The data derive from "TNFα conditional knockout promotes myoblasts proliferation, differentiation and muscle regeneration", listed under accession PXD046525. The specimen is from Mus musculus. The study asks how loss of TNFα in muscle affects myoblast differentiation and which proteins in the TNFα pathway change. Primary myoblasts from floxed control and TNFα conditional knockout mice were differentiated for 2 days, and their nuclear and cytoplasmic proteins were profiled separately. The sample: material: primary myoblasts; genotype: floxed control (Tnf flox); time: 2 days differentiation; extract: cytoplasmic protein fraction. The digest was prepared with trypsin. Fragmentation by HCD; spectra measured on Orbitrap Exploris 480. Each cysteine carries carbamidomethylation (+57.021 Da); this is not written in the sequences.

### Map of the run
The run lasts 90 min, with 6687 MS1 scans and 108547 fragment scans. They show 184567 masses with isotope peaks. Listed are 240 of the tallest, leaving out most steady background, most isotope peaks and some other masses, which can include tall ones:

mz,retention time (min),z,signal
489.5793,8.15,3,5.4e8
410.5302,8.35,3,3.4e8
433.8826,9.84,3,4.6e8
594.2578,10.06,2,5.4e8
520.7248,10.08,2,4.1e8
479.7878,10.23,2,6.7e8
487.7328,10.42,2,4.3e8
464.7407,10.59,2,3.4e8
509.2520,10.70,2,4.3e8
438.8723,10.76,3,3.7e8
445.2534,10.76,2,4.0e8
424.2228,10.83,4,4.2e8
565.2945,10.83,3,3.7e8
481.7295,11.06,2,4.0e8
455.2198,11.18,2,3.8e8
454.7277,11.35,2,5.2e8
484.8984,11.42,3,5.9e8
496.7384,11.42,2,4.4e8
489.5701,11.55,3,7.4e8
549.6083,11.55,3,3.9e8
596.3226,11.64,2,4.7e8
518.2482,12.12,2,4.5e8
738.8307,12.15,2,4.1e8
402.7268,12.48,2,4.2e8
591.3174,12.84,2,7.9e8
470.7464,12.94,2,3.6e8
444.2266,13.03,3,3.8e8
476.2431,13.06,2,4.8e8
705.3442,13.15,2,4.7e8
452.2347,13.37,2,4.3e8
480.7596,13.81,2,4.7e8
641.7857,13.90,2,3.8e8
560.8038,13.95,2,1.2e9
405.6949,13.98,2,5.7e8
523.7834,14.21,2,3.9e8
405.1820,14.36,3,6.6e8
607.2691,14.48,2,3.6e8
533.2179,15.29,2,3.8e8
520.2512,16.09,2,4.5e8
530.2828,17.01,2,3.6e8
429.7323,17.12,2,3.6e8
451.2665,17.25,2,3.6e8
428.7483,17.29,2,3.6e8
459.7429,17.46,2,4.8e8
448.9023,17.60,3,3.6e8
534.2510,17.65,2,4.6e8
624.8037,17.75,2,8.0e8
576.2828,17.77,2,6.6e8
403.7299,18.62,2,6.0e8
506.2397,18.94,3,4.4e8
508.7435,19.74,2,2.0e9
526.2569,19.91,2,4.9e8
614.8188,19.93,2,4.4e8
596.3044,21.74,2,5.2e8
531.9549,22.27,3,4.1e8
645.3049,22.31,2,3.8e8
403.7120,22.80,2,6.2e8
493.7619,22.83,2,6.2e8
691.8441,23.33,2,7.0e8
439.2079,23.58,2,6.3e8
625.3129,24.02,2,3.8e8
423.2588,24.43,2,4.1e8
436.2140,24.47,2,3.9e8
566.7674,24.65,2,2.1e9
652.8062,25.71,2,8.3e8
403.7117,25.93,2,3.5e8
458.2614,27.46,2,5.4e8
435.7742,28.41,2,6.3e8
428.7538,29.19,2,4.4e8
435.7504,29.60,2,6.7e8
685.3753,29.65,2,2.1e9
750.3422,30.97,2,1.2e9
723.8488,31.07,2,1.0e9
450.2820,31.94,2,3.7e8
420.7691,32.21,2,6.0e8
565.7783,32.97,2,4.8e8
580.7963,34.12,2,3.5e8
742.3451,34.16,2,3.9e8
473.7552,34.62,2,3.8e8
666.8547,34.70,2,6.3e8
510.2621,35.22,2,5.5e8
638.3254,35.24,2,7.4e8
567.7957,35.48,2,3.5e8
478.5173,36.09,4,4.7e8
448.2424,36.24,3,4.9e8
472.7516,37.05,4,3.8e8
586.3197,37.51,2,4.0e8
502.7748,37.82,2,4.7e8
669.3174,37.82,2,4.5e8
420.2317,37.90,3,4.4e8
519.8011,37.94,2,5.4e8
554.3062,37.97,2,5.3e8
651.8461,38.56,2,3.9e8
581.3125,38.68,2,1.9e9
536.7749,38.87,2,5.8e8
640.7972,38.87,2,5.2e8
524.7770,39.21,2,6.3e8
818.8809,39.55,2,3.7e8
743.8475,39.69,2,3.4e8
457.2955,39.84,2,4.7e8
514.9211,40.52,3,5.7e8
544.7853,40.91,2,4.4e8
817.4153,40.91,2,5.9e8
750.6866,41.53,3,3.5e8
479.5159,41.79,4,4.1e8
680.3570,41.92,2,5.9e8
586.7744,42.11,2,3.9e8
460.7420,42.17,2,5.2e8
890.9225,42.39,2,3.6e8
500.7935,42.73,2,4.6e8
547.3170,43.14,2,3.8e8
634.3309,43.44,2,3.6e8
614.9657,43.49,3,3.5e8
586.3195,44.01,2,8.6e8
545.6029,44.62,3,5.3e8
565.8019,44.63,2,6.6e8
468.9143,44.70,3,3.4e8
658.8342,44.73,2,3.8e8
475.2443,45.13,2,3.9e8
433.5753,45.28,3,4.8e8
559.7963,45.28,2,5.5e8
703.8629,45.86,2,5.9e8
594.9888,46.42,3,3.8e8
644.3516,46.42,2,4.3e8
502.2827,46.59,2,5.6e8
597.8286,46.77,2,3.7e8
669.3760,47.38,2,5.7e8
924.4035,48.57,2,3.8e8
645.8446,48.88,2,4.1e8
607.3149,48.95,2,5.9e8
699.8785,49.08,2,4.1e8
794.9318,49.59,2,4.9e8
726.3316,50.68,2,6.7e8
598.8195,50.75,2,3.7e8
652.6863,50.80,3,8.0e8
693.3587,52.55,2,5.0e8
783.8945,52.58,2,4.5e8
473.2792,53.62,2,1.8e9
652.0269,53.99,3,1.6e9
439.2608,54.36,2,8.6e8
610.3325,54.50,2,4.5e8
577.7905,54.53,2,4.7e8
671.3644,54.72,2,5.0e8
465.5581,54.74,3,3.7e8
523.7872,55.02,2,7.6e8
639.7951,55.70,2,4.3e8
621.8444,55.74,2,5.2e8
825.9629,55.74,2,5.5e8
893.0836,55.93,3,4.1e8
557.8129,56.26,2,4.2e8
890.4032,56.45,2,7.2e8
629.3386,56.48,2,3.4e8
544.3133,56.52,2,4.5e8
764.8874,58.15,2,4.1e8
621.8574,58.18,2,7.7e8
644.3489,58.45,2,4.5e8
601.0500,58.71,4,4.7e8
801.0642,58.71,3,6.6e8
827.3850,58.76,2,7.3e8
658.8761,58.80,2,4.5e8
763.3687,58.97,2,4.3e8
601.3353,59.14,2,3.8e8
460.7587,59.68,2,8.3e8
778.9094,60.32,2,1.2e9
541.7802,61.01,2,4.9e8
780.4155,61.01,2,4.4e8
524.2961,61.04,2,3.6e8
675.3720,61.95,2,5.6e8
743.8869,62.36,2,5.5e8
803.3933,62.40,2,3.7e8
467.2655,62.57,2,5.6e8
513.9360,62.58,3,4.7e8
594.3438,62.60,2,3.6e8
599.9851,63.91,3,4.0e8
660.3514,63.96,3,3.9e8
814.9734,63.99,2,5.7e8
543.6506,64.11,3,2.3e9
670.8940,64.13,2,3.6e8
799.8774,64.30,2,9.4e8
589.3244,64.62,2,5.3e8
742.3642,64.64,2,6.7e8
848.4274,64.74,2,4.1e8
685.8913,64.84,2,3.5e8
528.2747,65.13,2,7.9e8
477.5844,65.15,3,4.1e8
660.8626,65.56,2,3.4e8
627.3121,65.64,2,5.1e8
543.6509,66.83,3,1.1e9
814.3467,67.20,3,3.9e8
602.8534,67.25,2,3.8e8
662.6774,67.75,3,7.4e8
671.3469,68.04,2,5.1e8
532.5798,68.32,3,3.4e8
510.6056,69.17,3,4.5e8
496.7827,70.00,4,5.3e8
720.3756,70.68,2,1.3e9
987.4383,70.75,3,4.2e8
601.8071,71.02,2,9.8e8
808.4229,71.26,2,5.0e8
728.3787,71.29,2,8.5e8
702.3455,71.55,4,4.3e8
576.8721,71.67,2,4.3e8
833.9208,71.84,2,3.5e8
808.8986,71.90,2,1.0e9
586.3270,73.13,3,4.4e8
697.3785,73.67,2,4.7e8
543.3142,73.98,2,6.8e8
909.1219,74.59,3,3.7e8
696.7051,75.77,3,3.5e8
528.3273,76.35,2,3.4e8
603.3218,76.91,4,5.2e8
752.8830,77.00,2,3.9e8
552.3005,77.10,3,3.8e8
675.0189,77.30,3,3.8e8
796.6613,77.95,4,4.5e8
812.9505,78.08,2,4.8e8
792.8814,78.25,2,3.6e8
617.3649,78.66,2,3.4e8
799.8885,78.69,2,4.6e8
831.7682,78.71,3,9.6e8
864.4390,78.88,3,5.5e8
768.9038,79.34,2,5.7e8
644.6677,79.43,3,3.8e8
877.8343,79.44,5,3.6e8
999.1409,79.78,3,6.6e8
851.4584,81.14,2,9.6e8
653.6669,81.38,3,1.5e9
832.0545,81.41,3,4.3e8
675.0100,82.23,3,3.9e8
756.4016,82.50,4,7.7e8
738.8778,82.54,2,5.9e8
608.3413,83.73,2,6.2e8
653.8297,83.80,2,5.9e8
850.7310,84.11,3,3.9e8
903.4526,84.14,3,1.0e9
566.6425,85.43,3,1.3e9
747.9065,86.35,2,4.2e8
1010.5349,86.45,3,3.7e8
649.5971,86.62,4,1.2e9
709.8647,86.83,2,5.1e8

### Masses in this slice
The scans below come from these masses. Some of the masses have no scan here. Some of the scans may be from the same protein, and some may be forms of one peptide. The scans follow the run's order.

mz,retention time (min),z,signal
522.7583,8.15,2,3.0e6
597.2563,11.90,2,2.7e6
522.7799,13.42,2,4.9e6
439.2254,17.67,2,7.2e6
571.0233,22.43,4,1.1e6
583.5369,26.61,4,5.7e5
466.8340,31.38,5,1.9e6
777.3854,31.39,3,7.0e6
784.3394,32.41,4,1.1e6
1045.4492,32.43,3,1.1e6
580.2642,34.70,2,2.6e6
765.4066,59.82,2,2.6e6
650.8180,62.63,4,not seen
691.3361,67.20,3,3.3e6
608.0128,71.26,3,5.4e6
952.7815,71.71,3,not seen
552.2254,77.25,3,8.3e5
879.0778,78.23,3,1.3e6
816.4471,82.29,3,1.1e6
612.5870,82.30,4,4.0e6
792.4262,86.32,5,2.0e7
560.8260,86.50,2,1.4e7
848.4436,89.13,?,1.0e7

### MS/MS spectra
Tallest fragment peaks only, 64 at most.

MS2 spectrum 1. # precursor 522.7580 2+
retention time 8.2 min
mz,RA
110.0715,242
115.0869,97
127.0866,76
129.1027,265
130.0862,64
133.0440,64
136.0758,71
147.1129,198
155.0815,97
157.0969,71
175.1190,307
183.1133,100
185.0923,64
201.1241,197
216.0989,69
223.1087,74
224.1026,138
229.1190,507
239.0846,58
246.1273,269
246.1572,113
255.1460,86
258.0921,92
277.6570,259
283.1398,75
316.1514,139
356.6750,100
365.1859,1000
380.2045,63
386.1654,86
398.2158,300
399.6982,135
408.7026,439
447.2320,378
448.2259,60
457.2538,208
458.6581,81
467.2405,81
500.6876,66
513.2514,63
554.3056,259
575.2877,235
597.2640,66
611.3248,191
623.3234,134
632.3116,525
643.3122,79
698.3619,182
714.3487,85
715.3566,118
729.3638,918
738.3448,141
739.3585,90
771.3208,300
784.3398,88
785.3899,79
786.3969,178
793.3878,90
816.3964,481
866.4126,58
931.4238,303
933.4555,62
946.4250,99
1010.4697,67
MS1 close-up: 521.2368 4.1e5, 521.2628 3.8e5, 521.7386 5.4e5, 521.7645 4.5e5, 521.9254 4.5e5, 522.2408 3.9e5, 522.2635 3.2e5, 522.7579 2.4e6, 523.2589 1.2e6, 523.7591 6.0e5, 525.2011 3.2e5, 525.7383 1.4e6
Candidate: LDSPGQGSQR [near certain]
Protein: Transforming growth factor beta-3 proprotein (Tgfb3, P17125)
Assignments:
365.1859,y7++
729.3638,y7
632.3116,y6
229.1190,b2
816.3964,y8
408.7026,y8++
447.2320,y4
175.1190,y1
931.4238,y9
575.2877,y5
201.1241,a2
316.1514,b3
399.6982,y8-H2O++
356.6750,y7-NH3++
155.0815,internal PG
127.0866,internal PG-CO
283.1398,internal PGQ
157.0969,internal SP-CO
216.0989,internal SQ
185.0923,internal SP
Apparently also in the isolation window: RGPSPQDQSGPGGAPR/3 at m/z 521.93, with b4 398.2158, y5 457.2538, y6 554.3056, y7 611.3248, b6 623.3234, y8 698.3619, b8 866.4126, b10 1010.4697

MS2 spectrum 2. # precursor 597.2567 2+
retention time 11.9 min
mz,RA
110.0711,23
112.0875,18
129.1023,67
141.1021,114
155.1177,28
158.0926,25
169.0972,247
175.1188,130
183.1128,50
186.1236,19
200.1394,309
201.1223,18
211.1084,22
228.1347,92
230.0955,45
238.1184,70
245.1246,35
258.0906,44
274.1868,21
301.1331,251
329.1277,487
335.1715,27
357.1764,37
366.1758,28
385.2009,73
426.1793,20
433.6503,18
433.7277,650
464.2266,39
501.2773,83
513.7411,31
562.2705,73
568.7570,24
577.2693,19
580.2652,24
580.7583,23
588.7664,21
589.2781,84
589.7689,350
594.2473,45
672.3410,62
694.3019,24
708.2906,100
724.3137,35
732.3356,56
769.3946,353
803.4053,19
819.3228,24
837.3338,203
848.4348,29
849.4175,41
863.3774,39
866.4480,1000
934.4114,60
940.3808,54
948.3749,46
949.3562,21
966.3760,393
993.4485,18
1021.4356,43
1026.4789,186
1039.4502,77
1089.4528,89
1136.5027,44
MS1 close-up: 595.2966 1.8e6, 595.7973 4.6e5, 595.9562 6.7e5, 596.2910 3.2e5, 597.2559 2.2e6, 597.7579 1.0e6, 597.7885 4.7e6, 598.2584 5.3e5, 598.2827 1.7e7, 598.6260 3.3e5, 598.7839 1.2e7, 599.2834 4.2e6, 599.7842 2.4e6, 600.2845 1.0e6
Candidate: NLEENCCVR [near certain]
Protein: Transforming growth factor beta-3 proprotein (Tgfb3, P17125)
Assignments:
966.3760,y7
200.1394,a2
837.3338,y6
175.1188,y1
708.2906,y5
228.1347,b2
594.2473,y4
357.1764,b3
158.0926,y1-NH3
819.3228,y6-H2O
211.1084,b2-NH3
274.1868,y2
949.3562,y7-NH3
112.0875,imm(R-NH3)

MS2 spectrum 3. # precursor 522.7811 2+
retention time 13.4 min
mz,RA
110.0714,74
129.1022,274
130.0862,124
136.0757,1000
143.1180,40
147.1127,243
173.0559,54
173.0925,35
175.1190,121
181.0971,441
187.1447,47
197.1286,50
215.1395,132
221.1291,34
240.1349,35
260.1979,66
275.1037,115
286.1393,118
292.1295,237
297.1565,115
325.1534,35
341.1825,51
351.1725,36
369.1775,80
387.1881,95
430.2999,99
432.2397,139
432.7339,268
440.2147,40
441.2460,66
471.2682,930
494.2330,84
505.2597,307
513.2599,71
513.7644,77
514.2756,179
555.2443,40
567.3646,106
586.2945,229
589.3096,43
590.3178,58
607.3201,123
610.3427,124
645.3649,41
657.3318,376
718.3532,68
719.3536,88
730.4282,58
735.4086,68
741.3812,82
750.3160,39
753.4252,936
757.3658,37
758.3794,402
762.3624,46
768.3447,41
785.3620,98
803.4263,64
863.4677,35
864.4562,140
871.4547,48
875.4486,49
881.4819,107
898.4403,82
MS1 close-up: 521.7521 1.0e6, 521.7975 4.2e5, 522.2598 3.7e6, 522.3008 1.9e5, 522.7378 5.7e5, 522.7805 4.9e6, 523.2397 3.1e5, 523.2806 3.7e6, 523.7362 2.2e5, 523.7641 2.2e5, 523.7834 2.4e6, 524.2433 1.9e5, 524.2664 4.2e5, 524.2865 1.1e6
Candidate: YQGEHGLLK [very likely]
Protein: CCA tRNA nucleotidyltransferase 1, mitochondrial (Trnt1, Q8K1J6)
Assignments:
136.0757,imm(Y)
753.4252,y7
129.1022,y1-H2O
432.7339,y8-NH3++
147.1127,y1
292.1295,b2
864.4562,y8-NH3
432.2397,y8-H2O++
130.0862,y1-NH3
275.1037,b2-NH3
881.4819,y8
567.3646,y5
430.2999,y4
785.3620,b7
898.4403,b8
513.7644,precursor-H2O++
110.0714,imm(H)
735.4086,y7-H2O
441.2460,y8++
260.1979,y2
757.3658,a7
863.4677,y8-H2O
Apparently also in the isolation window: GDLTADPAQR/2 at m/z 522.26, with b2 173.0559, y1 175.1190, b3 286.1393, b4 387.1881, y4 471.2682, y5 586.2945, y6 657.3318, y7 758.3794

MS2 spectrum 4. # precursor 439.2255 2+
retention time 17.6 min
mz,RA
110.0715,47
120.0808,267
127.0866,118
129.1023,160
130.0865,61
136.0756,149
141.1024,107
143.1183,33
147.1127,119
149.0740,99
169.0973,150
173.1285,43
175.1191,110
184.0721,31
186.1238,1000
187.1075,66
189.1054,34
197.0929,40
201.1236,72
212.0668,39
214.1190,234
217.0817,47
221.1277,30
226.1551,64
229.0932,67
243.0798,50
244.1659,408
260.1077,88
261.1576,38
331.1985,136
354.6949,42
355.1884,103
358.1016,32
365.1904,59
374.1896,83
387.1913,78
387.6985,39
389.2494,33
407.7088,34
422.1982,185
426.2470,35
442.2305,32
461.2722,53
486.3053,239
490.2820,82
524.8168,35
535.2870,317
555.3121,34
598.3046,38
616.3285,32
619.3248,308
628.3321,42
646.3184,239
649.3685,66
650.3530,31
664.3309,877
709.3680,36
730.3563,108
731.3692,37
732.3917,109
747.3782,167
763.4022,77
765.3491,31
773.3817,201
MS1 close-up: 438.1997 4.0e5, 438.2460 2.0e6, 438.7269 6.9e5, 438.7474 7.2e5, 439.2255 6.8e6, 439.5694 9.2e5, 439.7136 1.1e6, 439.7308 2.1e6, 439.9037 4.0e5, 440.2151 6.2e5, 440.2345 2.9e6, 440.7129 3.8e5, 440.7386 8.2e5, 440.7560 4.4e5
Candidate: NVEGFSPK [near certain]
Protein: CCA tRNA nucleotidyltransferase 1, mitochondrial (Trnt1, Q8K1J6)
Assignments:
186.1238,a2
664.3309,y6
244.1659,y2
535.2870,y5
120.0808,imm(F)
646.3184,y6-H2O
214.1190,b2
129.1023,y1-H2O
331.1985,y3
147.1127,y1
763.4022,y7
226.1551,y2-H2O
130.0865,y1-NH3
197.0929,b2-NH3

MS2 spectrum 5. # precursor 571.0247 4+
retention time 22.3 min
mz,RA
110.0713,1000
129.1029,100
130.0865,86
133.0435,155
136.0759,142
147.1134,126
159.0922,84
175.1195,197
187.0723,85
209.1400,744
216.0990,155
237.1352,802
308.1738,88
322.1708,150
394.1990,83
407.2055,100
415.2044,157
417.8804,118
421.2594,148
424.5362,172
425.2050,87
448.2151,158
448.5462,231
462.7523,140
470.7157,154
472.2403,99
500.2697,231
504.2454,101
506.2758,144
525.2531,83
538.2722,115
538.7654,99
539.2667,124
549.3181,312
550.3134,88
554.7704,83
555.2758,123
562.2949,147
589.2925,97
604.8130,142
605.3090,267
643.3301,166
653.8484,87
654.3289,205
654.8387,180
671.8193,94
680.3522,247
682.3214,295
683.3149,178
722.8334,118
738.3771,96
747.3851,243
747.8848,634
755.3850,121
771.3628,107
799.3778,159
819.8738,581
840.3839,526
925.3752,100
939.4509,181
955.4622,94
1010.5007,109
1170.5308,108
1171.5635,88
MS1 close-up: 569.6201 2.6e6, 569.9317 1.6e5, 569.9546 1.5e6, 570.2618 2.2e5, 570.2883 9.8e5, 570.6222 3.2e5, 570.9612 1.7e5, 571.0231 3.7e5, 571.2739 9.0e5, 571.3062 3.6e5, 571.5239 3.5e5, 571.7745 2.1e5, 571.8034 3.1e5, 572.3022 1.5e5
Candidate: HVPTAHPPHHCAVCMQFVR [near certain]
Protein: E3 ubiquitin-protein ligase ARIH2 (Arih2, Q9Z1K6)
Assignments:
110.0713,imm(H)
237.1352,b2
209.1400,a2
819.8738,y13++
840.3839,y6
549.3181,y4
682.3214,y17+++
680.3522,y5
448.5462,b12+++ iso1
175.1195,y1
939.4509,y7
424.5362,b11+++
643.3301,b6
448.2151,b12+++
133.0435,imm(C(cam))
322.1708,b6++
421.2594,y3
506.2758,b5
722.8334,y11++
1010.5007,y8
1170.5308,y9
771.3628,y12++
407.2055,internal PTAH
671.8193,b12++

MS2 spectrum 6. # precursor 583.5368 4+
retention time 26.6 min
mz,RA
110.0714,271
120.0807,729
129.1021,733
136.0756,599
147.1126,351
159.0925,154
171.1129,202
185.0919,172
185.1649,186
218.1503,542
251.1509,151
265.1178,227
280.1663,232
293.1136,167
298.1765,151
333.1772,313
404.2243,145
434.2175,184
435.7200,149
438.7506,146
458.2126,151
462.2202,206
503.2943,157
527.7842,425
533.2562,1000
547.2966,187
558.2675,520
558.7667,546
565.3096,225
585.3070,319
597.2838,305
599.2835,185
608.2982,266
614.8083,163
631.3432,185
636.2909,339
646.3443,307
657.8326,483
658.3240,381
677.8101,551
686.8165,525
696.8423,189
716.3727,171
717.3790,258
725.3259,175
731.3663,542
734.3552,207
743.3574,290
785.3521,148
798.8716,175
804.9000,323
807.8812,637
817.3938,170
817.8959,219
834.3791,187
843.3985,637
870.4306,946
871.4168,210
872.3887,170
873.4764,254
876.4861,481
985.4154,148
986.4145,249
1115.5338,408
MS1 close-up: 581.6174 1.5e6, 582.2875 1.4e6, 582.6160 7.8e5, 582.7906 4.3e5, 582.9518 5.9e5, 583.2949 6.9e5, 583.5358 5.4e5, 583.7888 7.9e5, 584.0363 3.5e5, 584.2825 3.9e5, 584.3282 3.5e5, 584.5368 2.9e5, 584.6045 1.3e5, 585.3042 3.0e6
Candidate: IVDRPGDHDHETLEAIAEN(+0.98)AK [near certain]
Protein: CCA tRNA nucleotidyltransferase 1, mitochondrial (Trnt1, Q8K1J6)
Assignments:
533.2562,y5
129.1021,y1-H2O
843.3985,b15++
807.8812,b14++
677.8101,b12-H2O++
218.1503,y2
686.8165,b12++
147.1126,y1
636.2909,b11++
333.1772,y3
646.3443,y6
743.3574,b13++
110.0714,imm(H)
717.3790,y7
734.3552,b13-H2O++
462.2202,y4
185.1649,a2
798.8716,b14-H2O++
458.2126,b12+++

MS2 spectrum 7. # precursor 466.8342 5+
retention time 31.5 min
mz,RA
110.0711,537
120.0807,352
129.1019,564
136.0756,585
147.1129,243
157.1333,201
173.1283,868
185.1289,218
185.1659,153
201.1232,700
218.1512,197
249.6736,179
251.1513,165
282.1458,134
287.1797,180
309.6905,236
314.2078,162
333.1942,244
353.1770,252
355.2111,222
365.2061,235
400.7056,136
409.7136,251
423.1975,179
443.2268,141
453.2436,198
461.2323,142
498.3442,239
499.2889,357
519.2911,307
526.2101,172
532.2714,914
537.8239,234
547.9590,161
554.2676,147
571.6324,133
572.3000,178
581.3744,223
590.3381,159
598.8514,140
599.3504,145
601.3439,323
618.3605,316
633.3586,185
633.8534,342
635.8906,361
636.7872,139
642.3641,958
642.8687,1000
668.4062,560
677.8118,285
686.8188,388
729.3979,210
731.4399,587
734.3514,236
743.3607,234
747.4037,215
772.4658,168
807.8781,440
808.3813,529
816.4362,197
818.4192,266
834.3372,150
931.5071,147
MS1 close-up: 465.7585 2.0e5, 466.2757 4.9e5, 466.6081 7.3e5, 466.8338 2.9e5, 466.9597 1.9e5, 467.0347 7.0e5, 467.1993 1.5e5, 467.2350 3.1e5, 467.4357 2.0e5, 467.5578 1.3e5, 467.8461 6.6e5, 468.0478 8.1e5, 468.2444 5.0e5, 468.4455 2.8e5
Compared with scan 6, the neutral mass is about 0.98 Da lighter. The peaks in common include scan 6's b12++, b13++, b14++, y1 and y2. Moved by the same mass: scan 6's y4 to 461.2323, y5 to 532.2714.
Candidate: IVDRPGDHDHETLEAIAENAK [very likely]
Protein: CCA tRNA nucleotidyltransferase 1, mitochondrial (Trnt1, Q8K1J6)
Assignments:
532.2714,y5
201.1232,y2-NH3
129.1019,y1-H2O
110.0711,imm(H)
808.3813,b14++ iso1
807.8781,b14++
686.8188,b12++
677.8118,b12-H2O++
147.1129,y1
734.3514,b13-H2O++
743.3607,b13++
218.1512,y2
185.1659,a2
461.2323,y4
443.2268,y4-H2O

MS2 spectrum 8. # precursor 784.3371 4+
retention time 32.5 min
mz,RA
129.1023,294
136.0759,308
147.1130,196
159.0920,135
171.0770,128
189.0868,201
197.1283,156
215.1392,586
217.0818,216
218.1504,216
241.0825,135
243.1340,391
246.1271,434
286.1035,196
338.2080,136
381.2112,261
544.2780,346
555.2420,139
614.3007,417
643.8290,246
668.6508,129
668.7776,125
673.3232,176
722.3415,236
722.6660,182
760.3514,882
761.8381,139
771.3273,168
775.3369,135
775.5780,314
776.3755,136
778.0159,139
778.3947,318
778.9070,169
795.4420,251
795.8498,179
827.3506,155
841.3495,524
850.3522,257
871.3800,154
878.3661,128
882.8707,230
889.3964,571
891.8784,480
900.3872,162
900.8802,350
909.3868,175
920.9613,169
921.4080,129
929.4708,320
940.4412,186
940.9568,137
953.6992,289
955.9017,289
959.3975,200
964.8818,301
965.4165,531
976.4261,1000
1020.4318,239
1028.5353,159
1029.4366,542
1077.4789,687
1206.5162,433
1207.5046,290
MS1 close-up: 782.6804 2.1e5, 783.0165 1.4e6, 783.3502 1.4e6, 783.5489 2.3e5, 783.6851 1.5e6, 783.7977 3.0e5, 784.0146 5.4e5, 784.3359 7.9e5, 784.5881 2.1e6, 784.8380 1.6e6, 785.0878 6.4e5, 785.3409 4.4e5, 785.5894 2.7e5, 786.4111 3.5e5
Candidate: ELLEEMHGEREEGCTQETSESEYYAK [near certain]
Protein: Transforming growth factor beta-3 proprotein (Tgfb3, P17125)
Assignments:
976.4261,y8
760.3514,y6
1077.4789,y9
215.1392,a2
889.3964,y7
1029.4366,b17++
841.3495,b14-H2O++
891.8784,b15-H2O++
1206.5162,y10
614.3007,b5
243.1340,b2
900.8802,b15++
544.2780,y4
136.0759,imm(Y)
129.1023,y1-H2O
381.2112,y3
850.3522,b14++
1020.4318,b17-H2O++
217.0818,internal SE
218.1504,y2
189.0868,internal TS
959.3975,y8-NH3
147.1130,y1
673.3232,y5
871.3800,y7-H2O
761.8381,b13-NH3++
338.2080,b3-H2O
921.4080,b8-H2O
171.0770,internal TS-H2O

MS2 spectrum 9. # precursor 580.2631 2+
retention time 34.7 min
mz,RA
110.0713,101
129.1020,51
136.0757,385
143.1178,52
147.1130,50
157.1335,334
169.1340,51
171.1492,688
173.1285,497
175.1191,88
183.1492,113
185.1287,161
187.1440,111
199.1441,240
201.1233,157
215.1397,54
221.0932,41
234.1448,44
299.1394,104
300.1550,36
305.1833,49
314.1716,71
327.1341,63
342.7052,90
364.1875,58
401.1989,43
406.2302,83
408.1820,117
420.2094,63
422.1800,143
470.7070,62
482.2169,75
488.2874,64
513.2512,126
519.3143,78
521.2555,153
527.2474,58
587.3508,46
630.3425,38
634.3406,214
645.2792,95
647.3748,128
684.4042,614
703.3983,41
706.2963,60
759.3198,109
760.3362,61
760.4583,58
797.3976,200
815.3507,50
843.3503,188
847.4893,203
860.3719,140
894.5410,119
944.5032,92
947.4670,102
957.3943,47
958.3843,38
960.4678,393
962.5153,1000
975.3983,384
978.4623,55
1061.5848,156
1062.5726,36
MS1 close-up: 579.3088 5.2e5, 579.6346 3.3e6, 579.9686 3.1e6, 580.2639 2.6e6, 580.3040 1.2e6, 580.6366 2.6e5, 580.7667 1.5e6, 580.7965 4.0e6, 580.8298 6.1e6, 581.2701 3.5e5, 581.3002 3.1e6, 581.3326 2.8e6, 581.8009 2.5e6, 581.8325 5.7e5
Candidate: ALDTNYCFR [near certain]
Protein: Transforming growth factor beta-3 proprotein (Tgfb3, P17125)
Assignments:
136.0757,imm(Y)
975.3983,y7
157.1335,a2
843.3503,y6-NH3
185.1287,b2
422.1800,y6-NH3++
860.3719,y6
759.3198,y5
645.2792,y4
175.1191,y1
482.2169,y3
957.3943,y7-H2O
401.1989,b4
300.1550,b3
Apparently also in the isolation window: SIYYITGESK/2 at m/z 580.80, with y1 147.1130, b2 201.1233, y2 234.1448, b3 364.1875, y4 420.2094, y5 521.2555, b4 527.2474, y6 634.3406, y7 797.3976, y8 960.4678

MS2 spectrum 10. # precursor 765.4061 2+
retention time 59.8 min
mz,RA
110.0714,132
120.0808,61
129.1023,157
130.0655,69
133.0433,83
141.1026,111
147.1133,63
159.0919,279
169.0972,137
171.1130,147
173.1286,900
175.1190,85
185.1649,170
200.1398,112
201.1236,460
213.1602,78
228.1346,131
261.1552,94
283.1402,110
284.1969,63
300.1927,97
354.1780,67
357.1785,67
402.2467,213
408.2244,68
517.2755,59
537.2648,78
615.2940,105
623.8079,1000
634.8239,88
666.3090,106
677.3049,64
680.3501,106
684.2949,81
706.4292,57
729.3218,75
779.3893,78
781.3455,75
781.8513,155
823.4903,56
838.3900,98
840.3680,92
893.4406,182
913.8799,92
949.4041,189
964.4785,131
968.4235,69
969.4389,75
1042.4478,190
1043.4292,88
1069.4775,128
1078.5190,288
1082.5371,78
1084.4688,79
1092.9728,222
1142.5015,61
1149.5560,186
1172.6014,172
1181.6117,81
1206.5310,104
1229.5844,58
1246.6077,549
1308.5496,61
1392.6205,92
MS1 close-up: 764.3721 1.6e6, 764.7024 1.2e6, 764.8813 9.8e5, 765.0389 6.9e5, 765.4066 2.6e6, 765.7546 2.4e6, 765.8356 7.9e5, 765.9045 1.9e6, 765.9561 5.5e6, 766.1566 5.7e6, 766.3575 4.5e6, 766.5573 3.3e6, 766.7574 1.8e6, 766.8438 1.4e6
Candidate: IGLPANANLEEFNK [near certain]
Protein: CCA tRNA nucleotidyltransferase 1, mitochondrial (Trnt1, Q8K1J6)
Assignments:
623.8079,y11++
1246.6077,y11
1078.5190,y9
1149.5560,y10
893.4406,y7
129.1023,y1-H2O
171.1130,b2
964.4785,y8
283.1402,internal PAN
666.3090,y5
680.3501,y12++
615.2940,y11-NH3++
261.1552,y2
537.2648,y4
779.3893,y6
408.2244,y3
357.1785,internal NLE
354.1780,internal PANA
147.1133,y1
284.1969,b3
120.0808,imm(F)
1229.5844,y11-NH3

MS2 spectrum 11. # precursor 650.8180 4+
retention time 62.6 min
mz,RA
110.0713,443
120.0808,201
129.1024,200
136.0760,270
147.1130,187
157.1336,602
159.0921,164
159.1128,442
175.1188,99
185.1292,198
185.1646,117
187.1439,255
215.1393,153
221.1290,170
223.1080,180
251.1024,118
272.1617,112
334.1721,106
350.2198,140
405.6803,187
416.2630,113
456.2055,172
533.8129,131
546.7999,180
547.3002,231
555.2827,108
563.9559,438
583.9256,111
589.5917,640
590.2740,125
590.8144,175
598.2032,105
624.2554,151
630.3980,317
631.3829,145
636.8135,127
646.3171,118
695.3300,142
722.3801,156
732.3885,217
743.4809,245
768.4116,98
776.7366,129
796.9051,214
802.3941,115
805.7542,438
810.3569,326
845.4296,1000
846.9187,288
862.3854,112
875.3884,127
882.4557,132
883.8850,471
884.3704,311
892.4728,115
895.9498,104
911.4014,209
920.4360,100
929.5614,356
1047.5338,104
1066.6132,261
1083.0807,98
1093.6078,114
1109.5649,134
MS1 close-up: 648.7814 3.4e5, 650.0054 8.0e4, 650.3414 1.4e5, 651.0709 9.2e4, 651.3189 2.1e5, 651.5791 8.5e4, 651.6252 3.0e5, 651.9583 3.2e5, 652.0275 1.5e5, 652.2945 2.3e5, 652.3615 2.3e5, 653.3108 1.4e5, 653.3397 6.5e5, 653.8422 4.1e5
Candidate: VLHCNADTPEEMHHWITLLQR [near certain]
Protein: Unconventional myosin-X (Myo10, F8VQB6)
Assignments:
845.4296,y13++
110.0713,imm(H)
563.9559,y13+++
929.5614,y7
810.3569,b7
630.3980,y5
1066.6132,y8
743.4809,y6
732.3885,y11++
796.9051,y12++
911.4014,b8
405.6803,b7++
456.2055,b8++
159.0921,imm(W)
695.3300,b6
350.2198,b3
533.8129,y8++
646.3171,precursor-H2O++++
185.1646,a2
416.2630,y3
895.9498,y14++
175.1188,y1

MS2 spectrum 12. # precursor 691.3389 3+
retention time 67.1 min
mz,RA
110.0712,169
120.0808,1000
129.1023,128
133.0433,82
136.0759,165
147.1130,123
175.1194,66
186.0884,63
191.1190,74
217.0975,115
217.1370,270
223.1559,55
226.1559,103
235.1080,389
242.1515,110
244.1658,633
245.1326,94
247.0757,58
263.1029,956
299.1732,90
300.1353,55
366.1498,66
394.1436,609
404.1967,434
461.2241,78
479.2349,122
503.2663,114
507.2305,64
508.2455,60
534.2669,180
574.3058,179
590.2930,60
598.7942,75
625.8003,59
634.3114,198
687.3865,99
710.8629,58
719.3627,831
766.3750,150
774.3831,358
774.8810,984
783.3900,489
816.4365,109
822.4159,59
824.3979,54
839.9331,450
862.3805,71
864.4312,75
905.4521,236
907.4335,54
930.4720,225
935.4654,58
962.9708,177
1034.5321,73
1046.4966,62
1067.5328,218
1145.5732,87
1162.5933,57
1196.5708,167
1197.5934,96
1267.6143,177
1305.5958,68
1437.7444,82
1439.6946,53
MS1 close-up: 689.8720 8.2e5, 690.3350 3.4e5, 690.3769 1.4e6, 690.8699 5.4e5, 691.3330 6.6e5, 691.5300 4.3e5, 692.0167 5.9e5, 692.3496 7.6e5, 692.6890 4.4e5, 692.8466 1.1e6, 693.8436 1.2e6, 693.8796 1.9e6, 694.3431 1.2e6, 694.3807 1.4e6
Candidate: FDMIQGLAEHNELAVCPK [near certain]
Protein: Transforming growth factor beta-3 proprotein (Tgfb3, P17125)
Assignments:
120.0808,imm(F)
774.8810,y14-NH3++
263.1029,b2
719.3627,y13++
244.1658,y2
394.1436,b3
783.3900,y14++
839.9331,y15++
404.1967,y3
235.1080,a2
774.3831,y14-H2O++
217.1370,internal MI-CO
905.4521,y16++
930.4720,y8
1067.5328,y9
634.3114,y11++
534.2669,y9++
574.3058,y5
1267.6143,y11
962.9708,y17++
110.0712,imm(H)
1196.5708,y10
129.1023,y1-H2O
147.1130,y1
479.2349,a4
503.2663,y4
242.1515,internal IQ
816.4365,y7
226.1559,y2-H2O
687.3865,y6
245.1326,internal MI
299.1732,internal IQG
133.0433,imm(C(cam))
598.7942,y10++
366.1498,a3
507.2305,b4
186.0884,internal QG
625.8003,y11-NH3++
247.0757,internal DM

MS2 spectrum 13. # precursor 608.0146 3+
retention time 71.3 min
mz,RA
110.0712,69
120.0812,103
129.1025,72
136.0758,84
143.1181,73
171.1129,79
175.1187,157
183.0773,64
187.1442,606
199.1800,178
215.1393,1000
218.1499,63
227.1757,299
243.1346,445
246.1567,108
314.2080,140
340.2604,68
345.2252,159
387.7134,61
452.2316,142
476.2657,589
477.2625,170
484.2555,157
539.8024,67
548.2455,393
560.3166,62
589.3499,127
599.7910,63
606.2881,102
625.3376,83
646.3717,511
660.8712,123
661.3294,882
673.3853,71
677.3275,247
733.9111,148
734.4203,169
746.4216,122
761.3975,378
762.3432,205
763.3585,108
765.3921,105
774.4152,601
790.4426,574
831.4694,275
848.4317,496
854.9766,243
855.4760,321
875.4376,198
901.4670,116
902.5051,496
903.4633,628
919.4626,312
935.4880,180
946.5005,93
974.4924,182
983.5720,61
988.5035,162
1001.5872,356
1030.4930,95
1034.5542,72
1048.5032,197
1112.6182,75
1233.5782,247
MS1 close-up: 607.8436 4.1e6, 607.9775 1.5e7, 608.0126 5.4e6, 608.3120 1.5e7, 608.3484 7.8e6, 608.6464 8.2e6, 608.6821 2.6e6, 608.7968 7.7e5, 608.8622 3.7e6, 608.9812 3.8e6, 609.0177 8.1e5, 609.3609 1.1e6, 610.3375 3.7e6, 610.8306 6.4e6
Candidate: IELFQILRPDEHIAK [very likely]
Protein: Transforming growth factor beta-3 proprotein (Tgfb3, P17125)
Assignments:
215.1393,a2
790.4426,y13++
243.1346,b2
855.4760,y14++ iso1
854.9766,y14++
733.9111,y12++
314.2080,y3-NH3
120.0812,imm(F)
129.1025,y1-H2O
110.0712,imm(H)
539.8024,y9++
218.1499,y2
Apparently also in the isolation window: RFDEILEASDGIMVAR/3 at m/z 607.98, with y1 175.1187, y2 246.1567, y3 345.2252, y4 476.2657, b4 548.2455, y5 589.3499, y6 646.3717, b5 661.3294, y7 761.3975, b6 774.4152, y8 848.4317, b7 903.4633, y9 919.4626, b8 974.4924, y10 1048.5032, b11 1233.5782

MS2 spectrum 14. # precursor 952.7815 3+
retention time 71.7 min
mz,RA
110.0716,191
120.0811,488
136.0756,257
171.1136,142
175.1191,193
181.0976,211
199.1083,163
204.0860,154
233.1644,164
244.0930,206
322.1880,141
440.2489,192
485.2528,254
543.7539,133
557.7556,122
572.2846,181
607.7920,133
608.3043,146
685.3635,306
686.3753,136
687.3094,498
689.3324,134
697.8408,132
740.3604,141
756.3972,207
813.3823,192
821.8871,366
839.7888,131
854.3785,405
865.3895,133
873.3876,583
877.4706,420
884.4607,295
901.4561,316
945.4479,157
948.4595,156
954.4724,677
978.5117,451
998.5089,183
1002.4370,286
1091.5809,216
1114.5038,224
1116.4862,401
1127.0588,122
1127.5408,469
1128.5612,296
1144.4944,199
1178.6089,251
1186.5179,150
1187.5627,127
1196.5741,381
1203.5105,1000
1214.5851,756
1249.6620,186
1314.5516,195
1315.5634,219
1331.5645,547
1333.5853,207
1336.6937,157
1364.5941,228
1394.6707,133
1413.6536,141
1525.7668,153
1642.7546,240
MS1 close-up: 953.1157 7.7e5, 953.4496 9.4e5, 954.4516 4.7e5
Candidate: SALYHIAQNESPTLQSNEWSDYFR [near certain]
Protein: Serine/threonine-protein kinase TAO1 (Taok1, Q5F2E8)
Assignments:
1203.5105,y9
1214.5851,b11
873.3876,y6
1331.5645,y10
687.3094,y5
120.0811,imm(F)
1127.5408,b10
1116.4862,y8
1196.5741,b11-H2O
821.8871,y13++
685.3635,b6
884.4607,b8
1002.4370,y7
136.0756,imm(Y)
485.2528,y3
1642.7546,y13
1315.5634,y10-NH3 iso1
181.0976,internal PT-H2O
756.3972,b7
244.0930,internal NE
1314.5516,y10-NH3
175.1191,y1
440.2489,internal PTLQ
110.0716,imm(H)
998.5089,b9
572.2846,b5
199.1083,internal PT
1525.7668,b14
171.1136,internal PT-CO
322.1880,y2
865.3895,y14++
1394.6707,b13-H2O
607.7920,b11++
697.8408,b13-H2O++

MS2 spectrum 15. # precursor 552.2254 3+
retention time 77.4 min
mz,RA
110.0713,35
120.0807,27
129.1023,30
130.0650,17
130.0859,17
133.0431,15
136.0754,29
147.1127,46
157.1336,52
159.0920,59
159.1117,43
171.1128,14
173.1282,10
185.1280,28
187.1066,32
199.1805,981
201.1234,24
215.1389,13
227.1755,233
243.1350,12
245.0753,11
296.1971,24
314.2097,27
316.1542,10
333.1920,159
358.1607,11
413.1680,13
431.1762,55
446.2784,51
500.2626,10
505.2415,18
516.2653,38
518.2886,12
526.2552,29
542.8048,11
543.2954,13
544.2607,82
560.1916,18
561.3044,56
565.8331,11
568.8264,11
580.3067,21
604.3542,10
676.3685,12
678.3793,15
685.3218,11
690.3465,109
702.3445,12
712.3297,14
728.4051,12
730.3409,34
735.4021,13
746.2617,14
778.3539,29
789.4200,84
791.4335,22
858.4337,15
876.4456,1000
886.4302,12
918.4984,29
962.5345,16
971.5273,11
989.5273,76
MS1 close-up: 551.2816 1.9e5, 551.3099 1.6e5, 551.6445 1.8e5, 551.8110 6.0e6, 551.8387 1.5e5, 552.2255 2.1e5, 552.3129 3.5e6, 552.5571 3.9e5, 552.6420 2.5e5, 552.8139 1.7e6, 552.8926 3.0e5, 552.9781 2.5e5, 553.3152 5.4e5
Candidate: HDFCWMCLGDWK [very likely]
Protein: E3 ubiquitin-protein ligase ARIH2 (Arih2, Q9Z1K6)
Assignments:
333.1920,y2
159.0920,imm(W)
147.1127,y1
110.0713,imm(H)
129.1023,y1-H2O
778.3539,y6
120.0807,imm(F)
560.1916,b4
505.2415,y4
130.0859,y1-NH3
133.0431,imm(C(cam))
Apparently also in the isolation window: LISVEDLWK/2 at m/z 551.81, with b2 227.1755, b3 314.2097, y3 446.2784, y4 561.3044, y5 690.3465, y7 876.4456, y8 989.5273

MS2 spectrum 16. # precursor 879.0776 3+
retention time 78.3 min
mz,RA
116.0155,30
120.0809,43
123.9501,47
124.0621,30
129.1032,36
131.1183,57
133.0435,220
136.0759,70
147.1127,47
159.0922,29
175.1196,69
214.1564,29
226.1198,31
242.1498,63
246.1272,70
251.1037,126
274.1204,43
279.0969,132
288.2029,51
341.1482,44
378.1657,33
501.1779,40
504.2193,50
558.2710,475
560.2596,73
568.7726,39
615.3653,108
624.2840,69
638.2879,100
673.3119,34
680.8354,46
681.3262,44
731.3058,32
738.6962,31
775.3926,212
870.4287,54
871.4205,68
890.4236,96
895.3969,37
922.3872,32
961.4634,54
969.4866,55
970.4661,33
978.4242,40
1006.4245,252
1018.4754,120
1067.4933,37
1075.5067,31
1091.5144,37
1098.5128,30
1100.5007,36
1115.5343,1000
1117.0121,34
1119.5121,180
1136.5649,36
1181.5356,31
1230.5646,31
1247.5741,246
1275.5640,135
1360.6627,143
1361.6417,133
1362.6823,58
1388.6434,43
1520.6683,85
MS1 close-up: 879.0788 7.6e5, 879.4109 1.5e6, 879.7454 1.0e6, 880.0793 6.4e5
Candidate: DYVESHFQLQLCPGADCPMVIR [near certain]
Protein: E3 ubiquitin-protein ligase ARIH2 (Arih2, Q9Z1K6)
Assignments:
1115.5343,y10
558.2710,y10++
1006.4245,b8
1247.5741,b10
133.0435,imm(C(cam))
775.3926,y6
1119.5121,b9
1360.6627,b11
1275.5640,y11
279.0969,b2
251.1037,a2
1018.4754,y9
615.3653,y5
638.2879,y11++
890.4236,y7
1520.6683,b12
560.2596,b9++
246.1272,internal LC-CO
136.0759,imm(Y)
175.1196,y1
624.2840,b10++
242.1498,internal QL
961.4634,y8
870.4287,y15-H2O++
288.2029,y2
680.8354,b11++
341.1482,internal PGAD
274.1204,internal LC
120.0809,imm(F)
1388.6434,y12
501.1779,internal PGADC
1091.5144,a9
378.1657,b3
731.3058,b6
922.3872,b16-NH3++
226.1198,internal PGA
1230.5646,b10-NH3
1098.5128,y10-NH3
214.1564,internal QL-CO

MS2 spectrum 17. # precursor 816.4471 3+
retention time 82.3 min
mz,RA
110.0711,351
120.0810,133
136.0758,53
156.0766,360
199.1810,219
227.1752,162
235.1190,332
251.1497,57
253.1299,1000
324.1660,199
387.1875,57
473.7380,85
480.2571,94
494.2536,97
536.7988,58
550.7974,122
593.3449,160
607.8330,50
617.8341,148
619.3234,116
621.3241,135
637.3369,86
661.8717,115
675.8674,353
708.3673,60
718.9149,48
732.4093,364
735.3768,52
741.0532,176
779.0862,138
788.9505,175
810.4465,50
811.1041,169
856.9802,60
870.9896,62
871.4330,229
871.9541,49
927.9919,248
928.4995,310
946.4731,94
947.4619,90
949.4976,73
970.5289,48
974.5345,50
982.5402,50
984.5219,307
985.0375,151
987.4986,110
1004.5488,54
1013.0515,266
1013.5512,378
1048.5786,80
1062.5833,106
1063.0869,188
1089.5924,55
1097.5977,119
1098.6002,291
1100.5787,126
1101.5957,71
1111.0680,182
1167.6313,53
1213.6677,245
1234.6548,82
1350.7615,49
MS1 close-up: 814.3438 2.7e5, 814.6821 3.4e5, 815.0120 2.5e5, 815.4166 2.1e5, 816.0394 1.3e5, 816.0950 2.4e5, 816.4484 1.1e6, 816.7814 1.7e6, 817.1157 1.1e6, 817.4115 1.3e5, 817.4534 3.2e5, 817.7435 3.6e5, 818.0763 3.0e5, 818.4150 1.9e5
Candidate: ILTGDHVNHLIHLIYDLGVAPH [near certain]
Protein: CCA tRNA nucleotidyltransferase 1, mitochondrial (Trnt1, Q8K1J6)
Assignments:
253.1299,y2
1013.5512,b18++ iso1
732.4093,b13++
156.0766,y1
675.8674,b12++
110.0711,imm(H)
235.1190,y2-H2O
928.4995,b16++ iso1
984.5219,y9
1013.0515,b18++
927.9919,b16++
1213.6677,b11
871.4330,y8
199.1810,a2
324.1660,y3
1063.0869,b19++ iso1
1111.0680,y20++
741.0532,y20+++
788.9505,b14++
227.1752,b2
593.3449,y6
617.8341,y11++
1100.5787,b10
550.7974,b10++
1097.5977,y10
619.3234,b6-H2O
987.4986,b9
1062.5833,b19++
494.2536,b9++
480.2571,y5
637.3369,b6
1234.6548,y11
708.3673,y7
251.1497,internal HL
387.1875,internal LTGD
1089.5924,b20-NH3++
1167.6313,y21++
136.0758,imm(Y)
974.5345,y17++
810.4465,precursor-H2O+++

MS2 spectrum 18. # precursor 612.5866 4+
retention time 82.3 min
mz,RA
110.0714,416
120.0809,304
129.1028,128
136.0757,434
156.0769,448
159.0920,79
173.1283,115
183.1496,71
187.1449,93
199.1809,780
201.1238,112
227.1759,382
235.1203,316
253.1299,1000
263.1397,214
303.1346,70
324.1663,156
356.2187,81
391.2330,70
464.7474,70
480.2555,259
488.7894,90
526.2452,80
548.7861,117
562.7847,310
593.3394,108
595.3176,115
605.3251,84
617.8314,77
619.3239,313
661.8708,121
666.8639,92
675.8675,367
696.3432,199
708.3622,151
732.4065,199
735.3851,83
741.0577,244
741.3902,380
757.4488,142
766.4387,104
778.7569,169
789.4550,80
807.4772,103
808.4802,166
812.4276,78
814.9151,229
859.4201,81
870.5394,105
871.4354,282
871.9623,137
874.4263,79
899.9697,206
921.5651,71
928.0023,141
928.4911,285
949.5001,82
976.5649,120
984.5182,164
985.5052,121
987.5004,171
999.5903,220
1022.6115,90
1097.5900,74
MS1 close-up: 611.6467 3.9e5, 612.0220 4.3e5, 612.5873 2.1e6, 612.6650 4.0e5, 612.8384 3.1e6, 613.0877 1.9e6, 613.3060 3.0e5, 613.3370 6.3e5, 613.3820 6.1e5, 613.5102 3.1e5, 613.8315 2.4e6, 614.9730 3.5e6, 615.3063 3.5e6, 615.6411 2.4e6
Same neutral mass as scan 17, at another charge and at about the same time. The peaks in common include scan 17's y5, y6, y7, y8, y9, y10, y11++ and y20+++.
Candidate: ILTGDHVNHLIHLIYDLGVAPH [near certain]
Protein: CCA tRNA nucleotidyltransferase 1, mitochondrial (Trnt1, Q8K1J6)
Assignments:
253.1299,y2
199.1809,a2
156.0769,y1
136.0757,imm(Y)
110.0714,imm(H)
227.1759,b2
741.3902,y20+++ iso1
675.8675,b12++
235.1203,y2-H2O
619.3239,b6-H2O
871.4354,y8
480.2555,y5
741.0577,y20+++
732.4065,b13++
987.5004,b9
778.7569,y21+++
984.5182,y9
324.1663,y3
708.3622,y7
928.0023,b16++
593.3394,y6
666.8639,b12-H2O++
617.8314,y11++
1097.5900,y10

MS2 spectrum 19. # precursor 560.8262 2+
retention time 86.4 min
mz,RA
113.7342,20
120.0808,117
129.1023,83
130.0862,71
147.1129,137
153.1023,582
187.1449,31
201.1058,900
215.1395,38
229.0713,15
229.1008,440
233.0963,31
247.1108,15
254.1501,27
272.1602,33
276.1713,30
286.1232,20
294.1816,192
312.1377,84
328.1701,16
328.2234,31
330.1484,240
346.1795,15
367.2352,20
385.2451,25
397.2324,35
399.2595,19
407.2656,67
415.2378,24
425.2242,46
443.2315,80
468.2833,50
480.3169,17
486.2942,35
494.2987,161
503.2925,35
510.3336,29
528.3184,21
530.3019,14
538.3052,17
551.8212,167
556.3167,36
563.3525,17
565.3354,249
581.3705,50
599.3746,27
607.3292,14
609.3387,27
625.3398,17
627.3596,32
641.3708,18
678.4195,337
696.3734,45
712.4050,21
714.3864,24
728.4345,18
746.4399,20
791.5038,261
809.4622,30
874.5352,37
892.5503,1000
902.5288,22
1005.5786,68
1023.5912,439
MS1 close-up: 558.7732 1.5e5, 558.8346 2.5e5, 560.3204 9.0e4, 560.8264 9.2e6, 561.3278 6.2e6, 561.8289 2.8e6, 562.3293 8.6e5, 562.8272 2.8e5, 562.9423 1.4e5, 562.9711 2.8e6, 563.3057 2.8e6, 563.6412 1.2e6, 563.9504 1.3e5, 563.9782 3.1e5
Candidate: PMTLLASLFK [near certain]
Protein: CCA tRNA nucleotidyltransferase 1, mitochondrial (Trnt1, Q8K1J6)
Assignments:
892.5503,y8
201.1058,a2
229.1008,b2
1023.5912,y9
678.4195,y6
791.5038,y7
565.3354,y5
330.1484,b3
294.1816,y2
551.8212,precursor-H2O++
494.2987,y4
147.1129,y1
120.0808,imm(F)
312.1377,b3-H2O
129.1023,y1-H2O
443.2315,b4
130.0862,y1-NH3
1005.5786,y9-H2O
407.2656,y3
425.2242,b4-H2O
696.3734,b7-H2O
215.1395,internal TL
874.5352,y8-H2O
556.3167,b5
503.2925,y9-H2O++
272.1602,internal LAS
627.3596,b6
233.0963,internal MT
187.1449,internal TL-CO
328.2234,internal TLL
276.1713,y2-H2O
809.4622,b8-H2O
609.3387,b6-H2O
254.1501,internal LAS-H2O
385.2451,internal LLAS
415.2378,a4
714.3864,b7
528.3184,a5
399.2595,internal TLLA
538.3052,b5-H2O
328.1701,internal MTL-H2O
346.1795,internal MTL

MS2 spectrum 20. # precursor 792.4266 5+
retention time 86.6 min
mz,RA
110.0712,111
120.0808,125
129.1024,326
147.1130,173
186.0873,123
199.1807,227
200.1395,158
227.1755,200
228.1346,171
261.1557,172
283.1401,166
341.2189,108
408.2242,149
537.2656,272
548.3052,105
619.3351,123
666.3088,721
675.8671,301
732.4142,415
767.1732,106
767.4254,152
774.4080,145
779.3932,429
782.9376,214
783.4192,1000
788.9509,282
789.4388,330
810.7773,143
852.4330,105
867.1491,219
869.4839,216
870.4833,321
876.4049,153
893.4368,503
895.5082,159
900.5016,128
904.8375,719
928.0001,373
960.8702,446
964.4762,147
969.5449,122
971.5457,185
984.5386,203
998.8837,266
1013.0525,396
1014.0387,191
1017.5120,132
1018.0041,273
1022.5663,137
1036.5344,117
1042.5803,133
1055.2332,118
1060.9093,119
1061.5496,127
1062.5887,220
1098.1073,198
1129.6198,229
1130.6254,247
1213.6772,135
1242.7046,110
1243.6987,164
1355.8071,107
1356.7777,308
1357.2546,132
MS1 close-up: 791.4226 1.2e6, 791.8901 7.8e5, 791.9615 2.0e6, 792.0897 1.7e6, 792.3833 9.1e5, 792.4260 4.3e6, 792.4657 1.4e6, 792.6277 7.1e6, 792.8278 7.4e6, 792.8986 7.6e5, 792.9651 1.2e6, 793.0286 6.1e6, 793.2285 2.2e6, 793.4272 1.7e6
Against scan 17, this peptide measures about 1510.78 Da heavier. Recurring here: that scan's b2, b11, b12++, b13++, b14++, b16++, b18++ and b19++.
Candidate: ILTGDHVNHLIHLIYDLGVAPHIGLPANANLEEFNK [near certain]
Protein: CCA tRNA nucleotidyltransferase 1, mitochondrial (Trnt1, Q8K1J6)
Assignments:
666.3088,y5
904.8375,b25+++
893.4368,y7
960.8702,b27+++
779.3932,y6
732.4142,b13++
1013.0525,b18++
928.0001,b16++
129.1024,y1-H2O
870.4833,b15++
675.8671,b12++
788.9509,b14++
537.2656,y4
998.8837,b28+++
199.1807,a2
1062.5887,b19++
867.1491,b24+++
984.5386,b17++
227.1755,b2
1098.1073,b20++
147.1130,y1
261.1557,y2
228.1346,internal NL
283.1401,internal PAN
200.1395,internal NL-CO
876.4049,y7-NH3
408.2242,y3
964.4762,y8
1022.5663,b29+++
1213.6772,b11
120.0808,imm(F)
186.0873,internal AN
110.0712,imm(H)
341.2189,internal LGVA

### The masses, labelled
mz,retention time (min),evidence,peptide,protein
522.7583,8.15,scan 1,LDSPGQGSQR,Tgfb3
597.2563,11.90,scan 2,NLEENCCVR,Tgfb3
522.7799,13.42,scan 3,YQGEHGLLK,Trnt1
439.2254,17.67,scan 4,NVEGFSPK,Trnt1
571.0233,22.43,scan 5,HVPTAHPPHHCAVCMQFVR,Arih2
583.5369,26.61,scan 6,IVDRPGDHDHETLEAIAEN(+0.98)AK,Trnt1
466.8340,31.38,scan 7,IVDRPGDHDHETLEAIAENAK,Trnt1
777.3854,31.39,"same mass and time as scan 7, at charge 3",IVDRPGDHDHETLEAIAENAK,Trnt1
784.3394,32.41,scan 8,ELLEEMHGEREEGCTQETSESEYYAK,Tgfb3
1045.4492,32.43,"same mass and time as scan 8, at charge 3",ELLEEMHGEREEGCTQETSESEYYAK,Tgfb3
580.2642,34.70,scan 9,ALDTNYCFR,Tgfb3
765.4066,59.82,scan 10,IGLPANANLEEFNK,Trnt1
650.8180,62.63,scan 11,VLHCNADTPEEMHHWITLLQR,Myo10
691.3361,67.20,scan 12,FDMIQGLAEHNELAVCPK,Tgfb3
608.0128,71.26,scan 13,IELFQILRPDEHIAK,Tgfb3
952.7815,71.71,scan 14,SALYHIAQNESPTLQSNEWSDYFR,Taok1
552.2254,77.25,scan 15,HDFCWMCLGDWK,Arih2
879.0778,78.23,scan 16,DYVESHFQLQLCPGADCPMVIR,Arih2
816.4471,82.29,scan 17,ILTGDHVNHLIHLIYDLGVAPH,Trnt1
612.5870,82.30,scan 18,ILTGDHVNHLIHLIYDLGVAPH,Trnt1
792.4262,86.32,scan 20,ILTGDHVNHLIHLIYDLGVAPHIGLPANANLEEFNK,Trnt1
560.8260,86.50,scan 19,PMTLLASLFK,Trnt1
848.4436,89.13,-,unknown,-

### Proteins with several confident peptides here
- Scans 1, 2, 8, 9, 12 and 13: 6 peptides of Transforming growth factor beta-3 proprotein (Tgfb3, P17125). These scans cover residues 76-101, 106-123, 166-180, 286-295 and 299-316 of its 410 residues.
- Scans 3, 4, 6, 7, 10, 17, 18, 19 and 20: 7 peptides of CCA tRNA nucleotidyltransferase 1, mitochondrial (Trnt1, Q8K1J6). These scans cover residues 208-228, 245-280, 284-301 and 368-376 of its 434 residues.
- Scans 5, 15 and 16: 3 peptides of E3 ubiquitin-protein ligase ARIH2 (Arih2, Q9Z1K6). These scans cover residues 128-146, 216-237 and 319-330 of its 492 residues.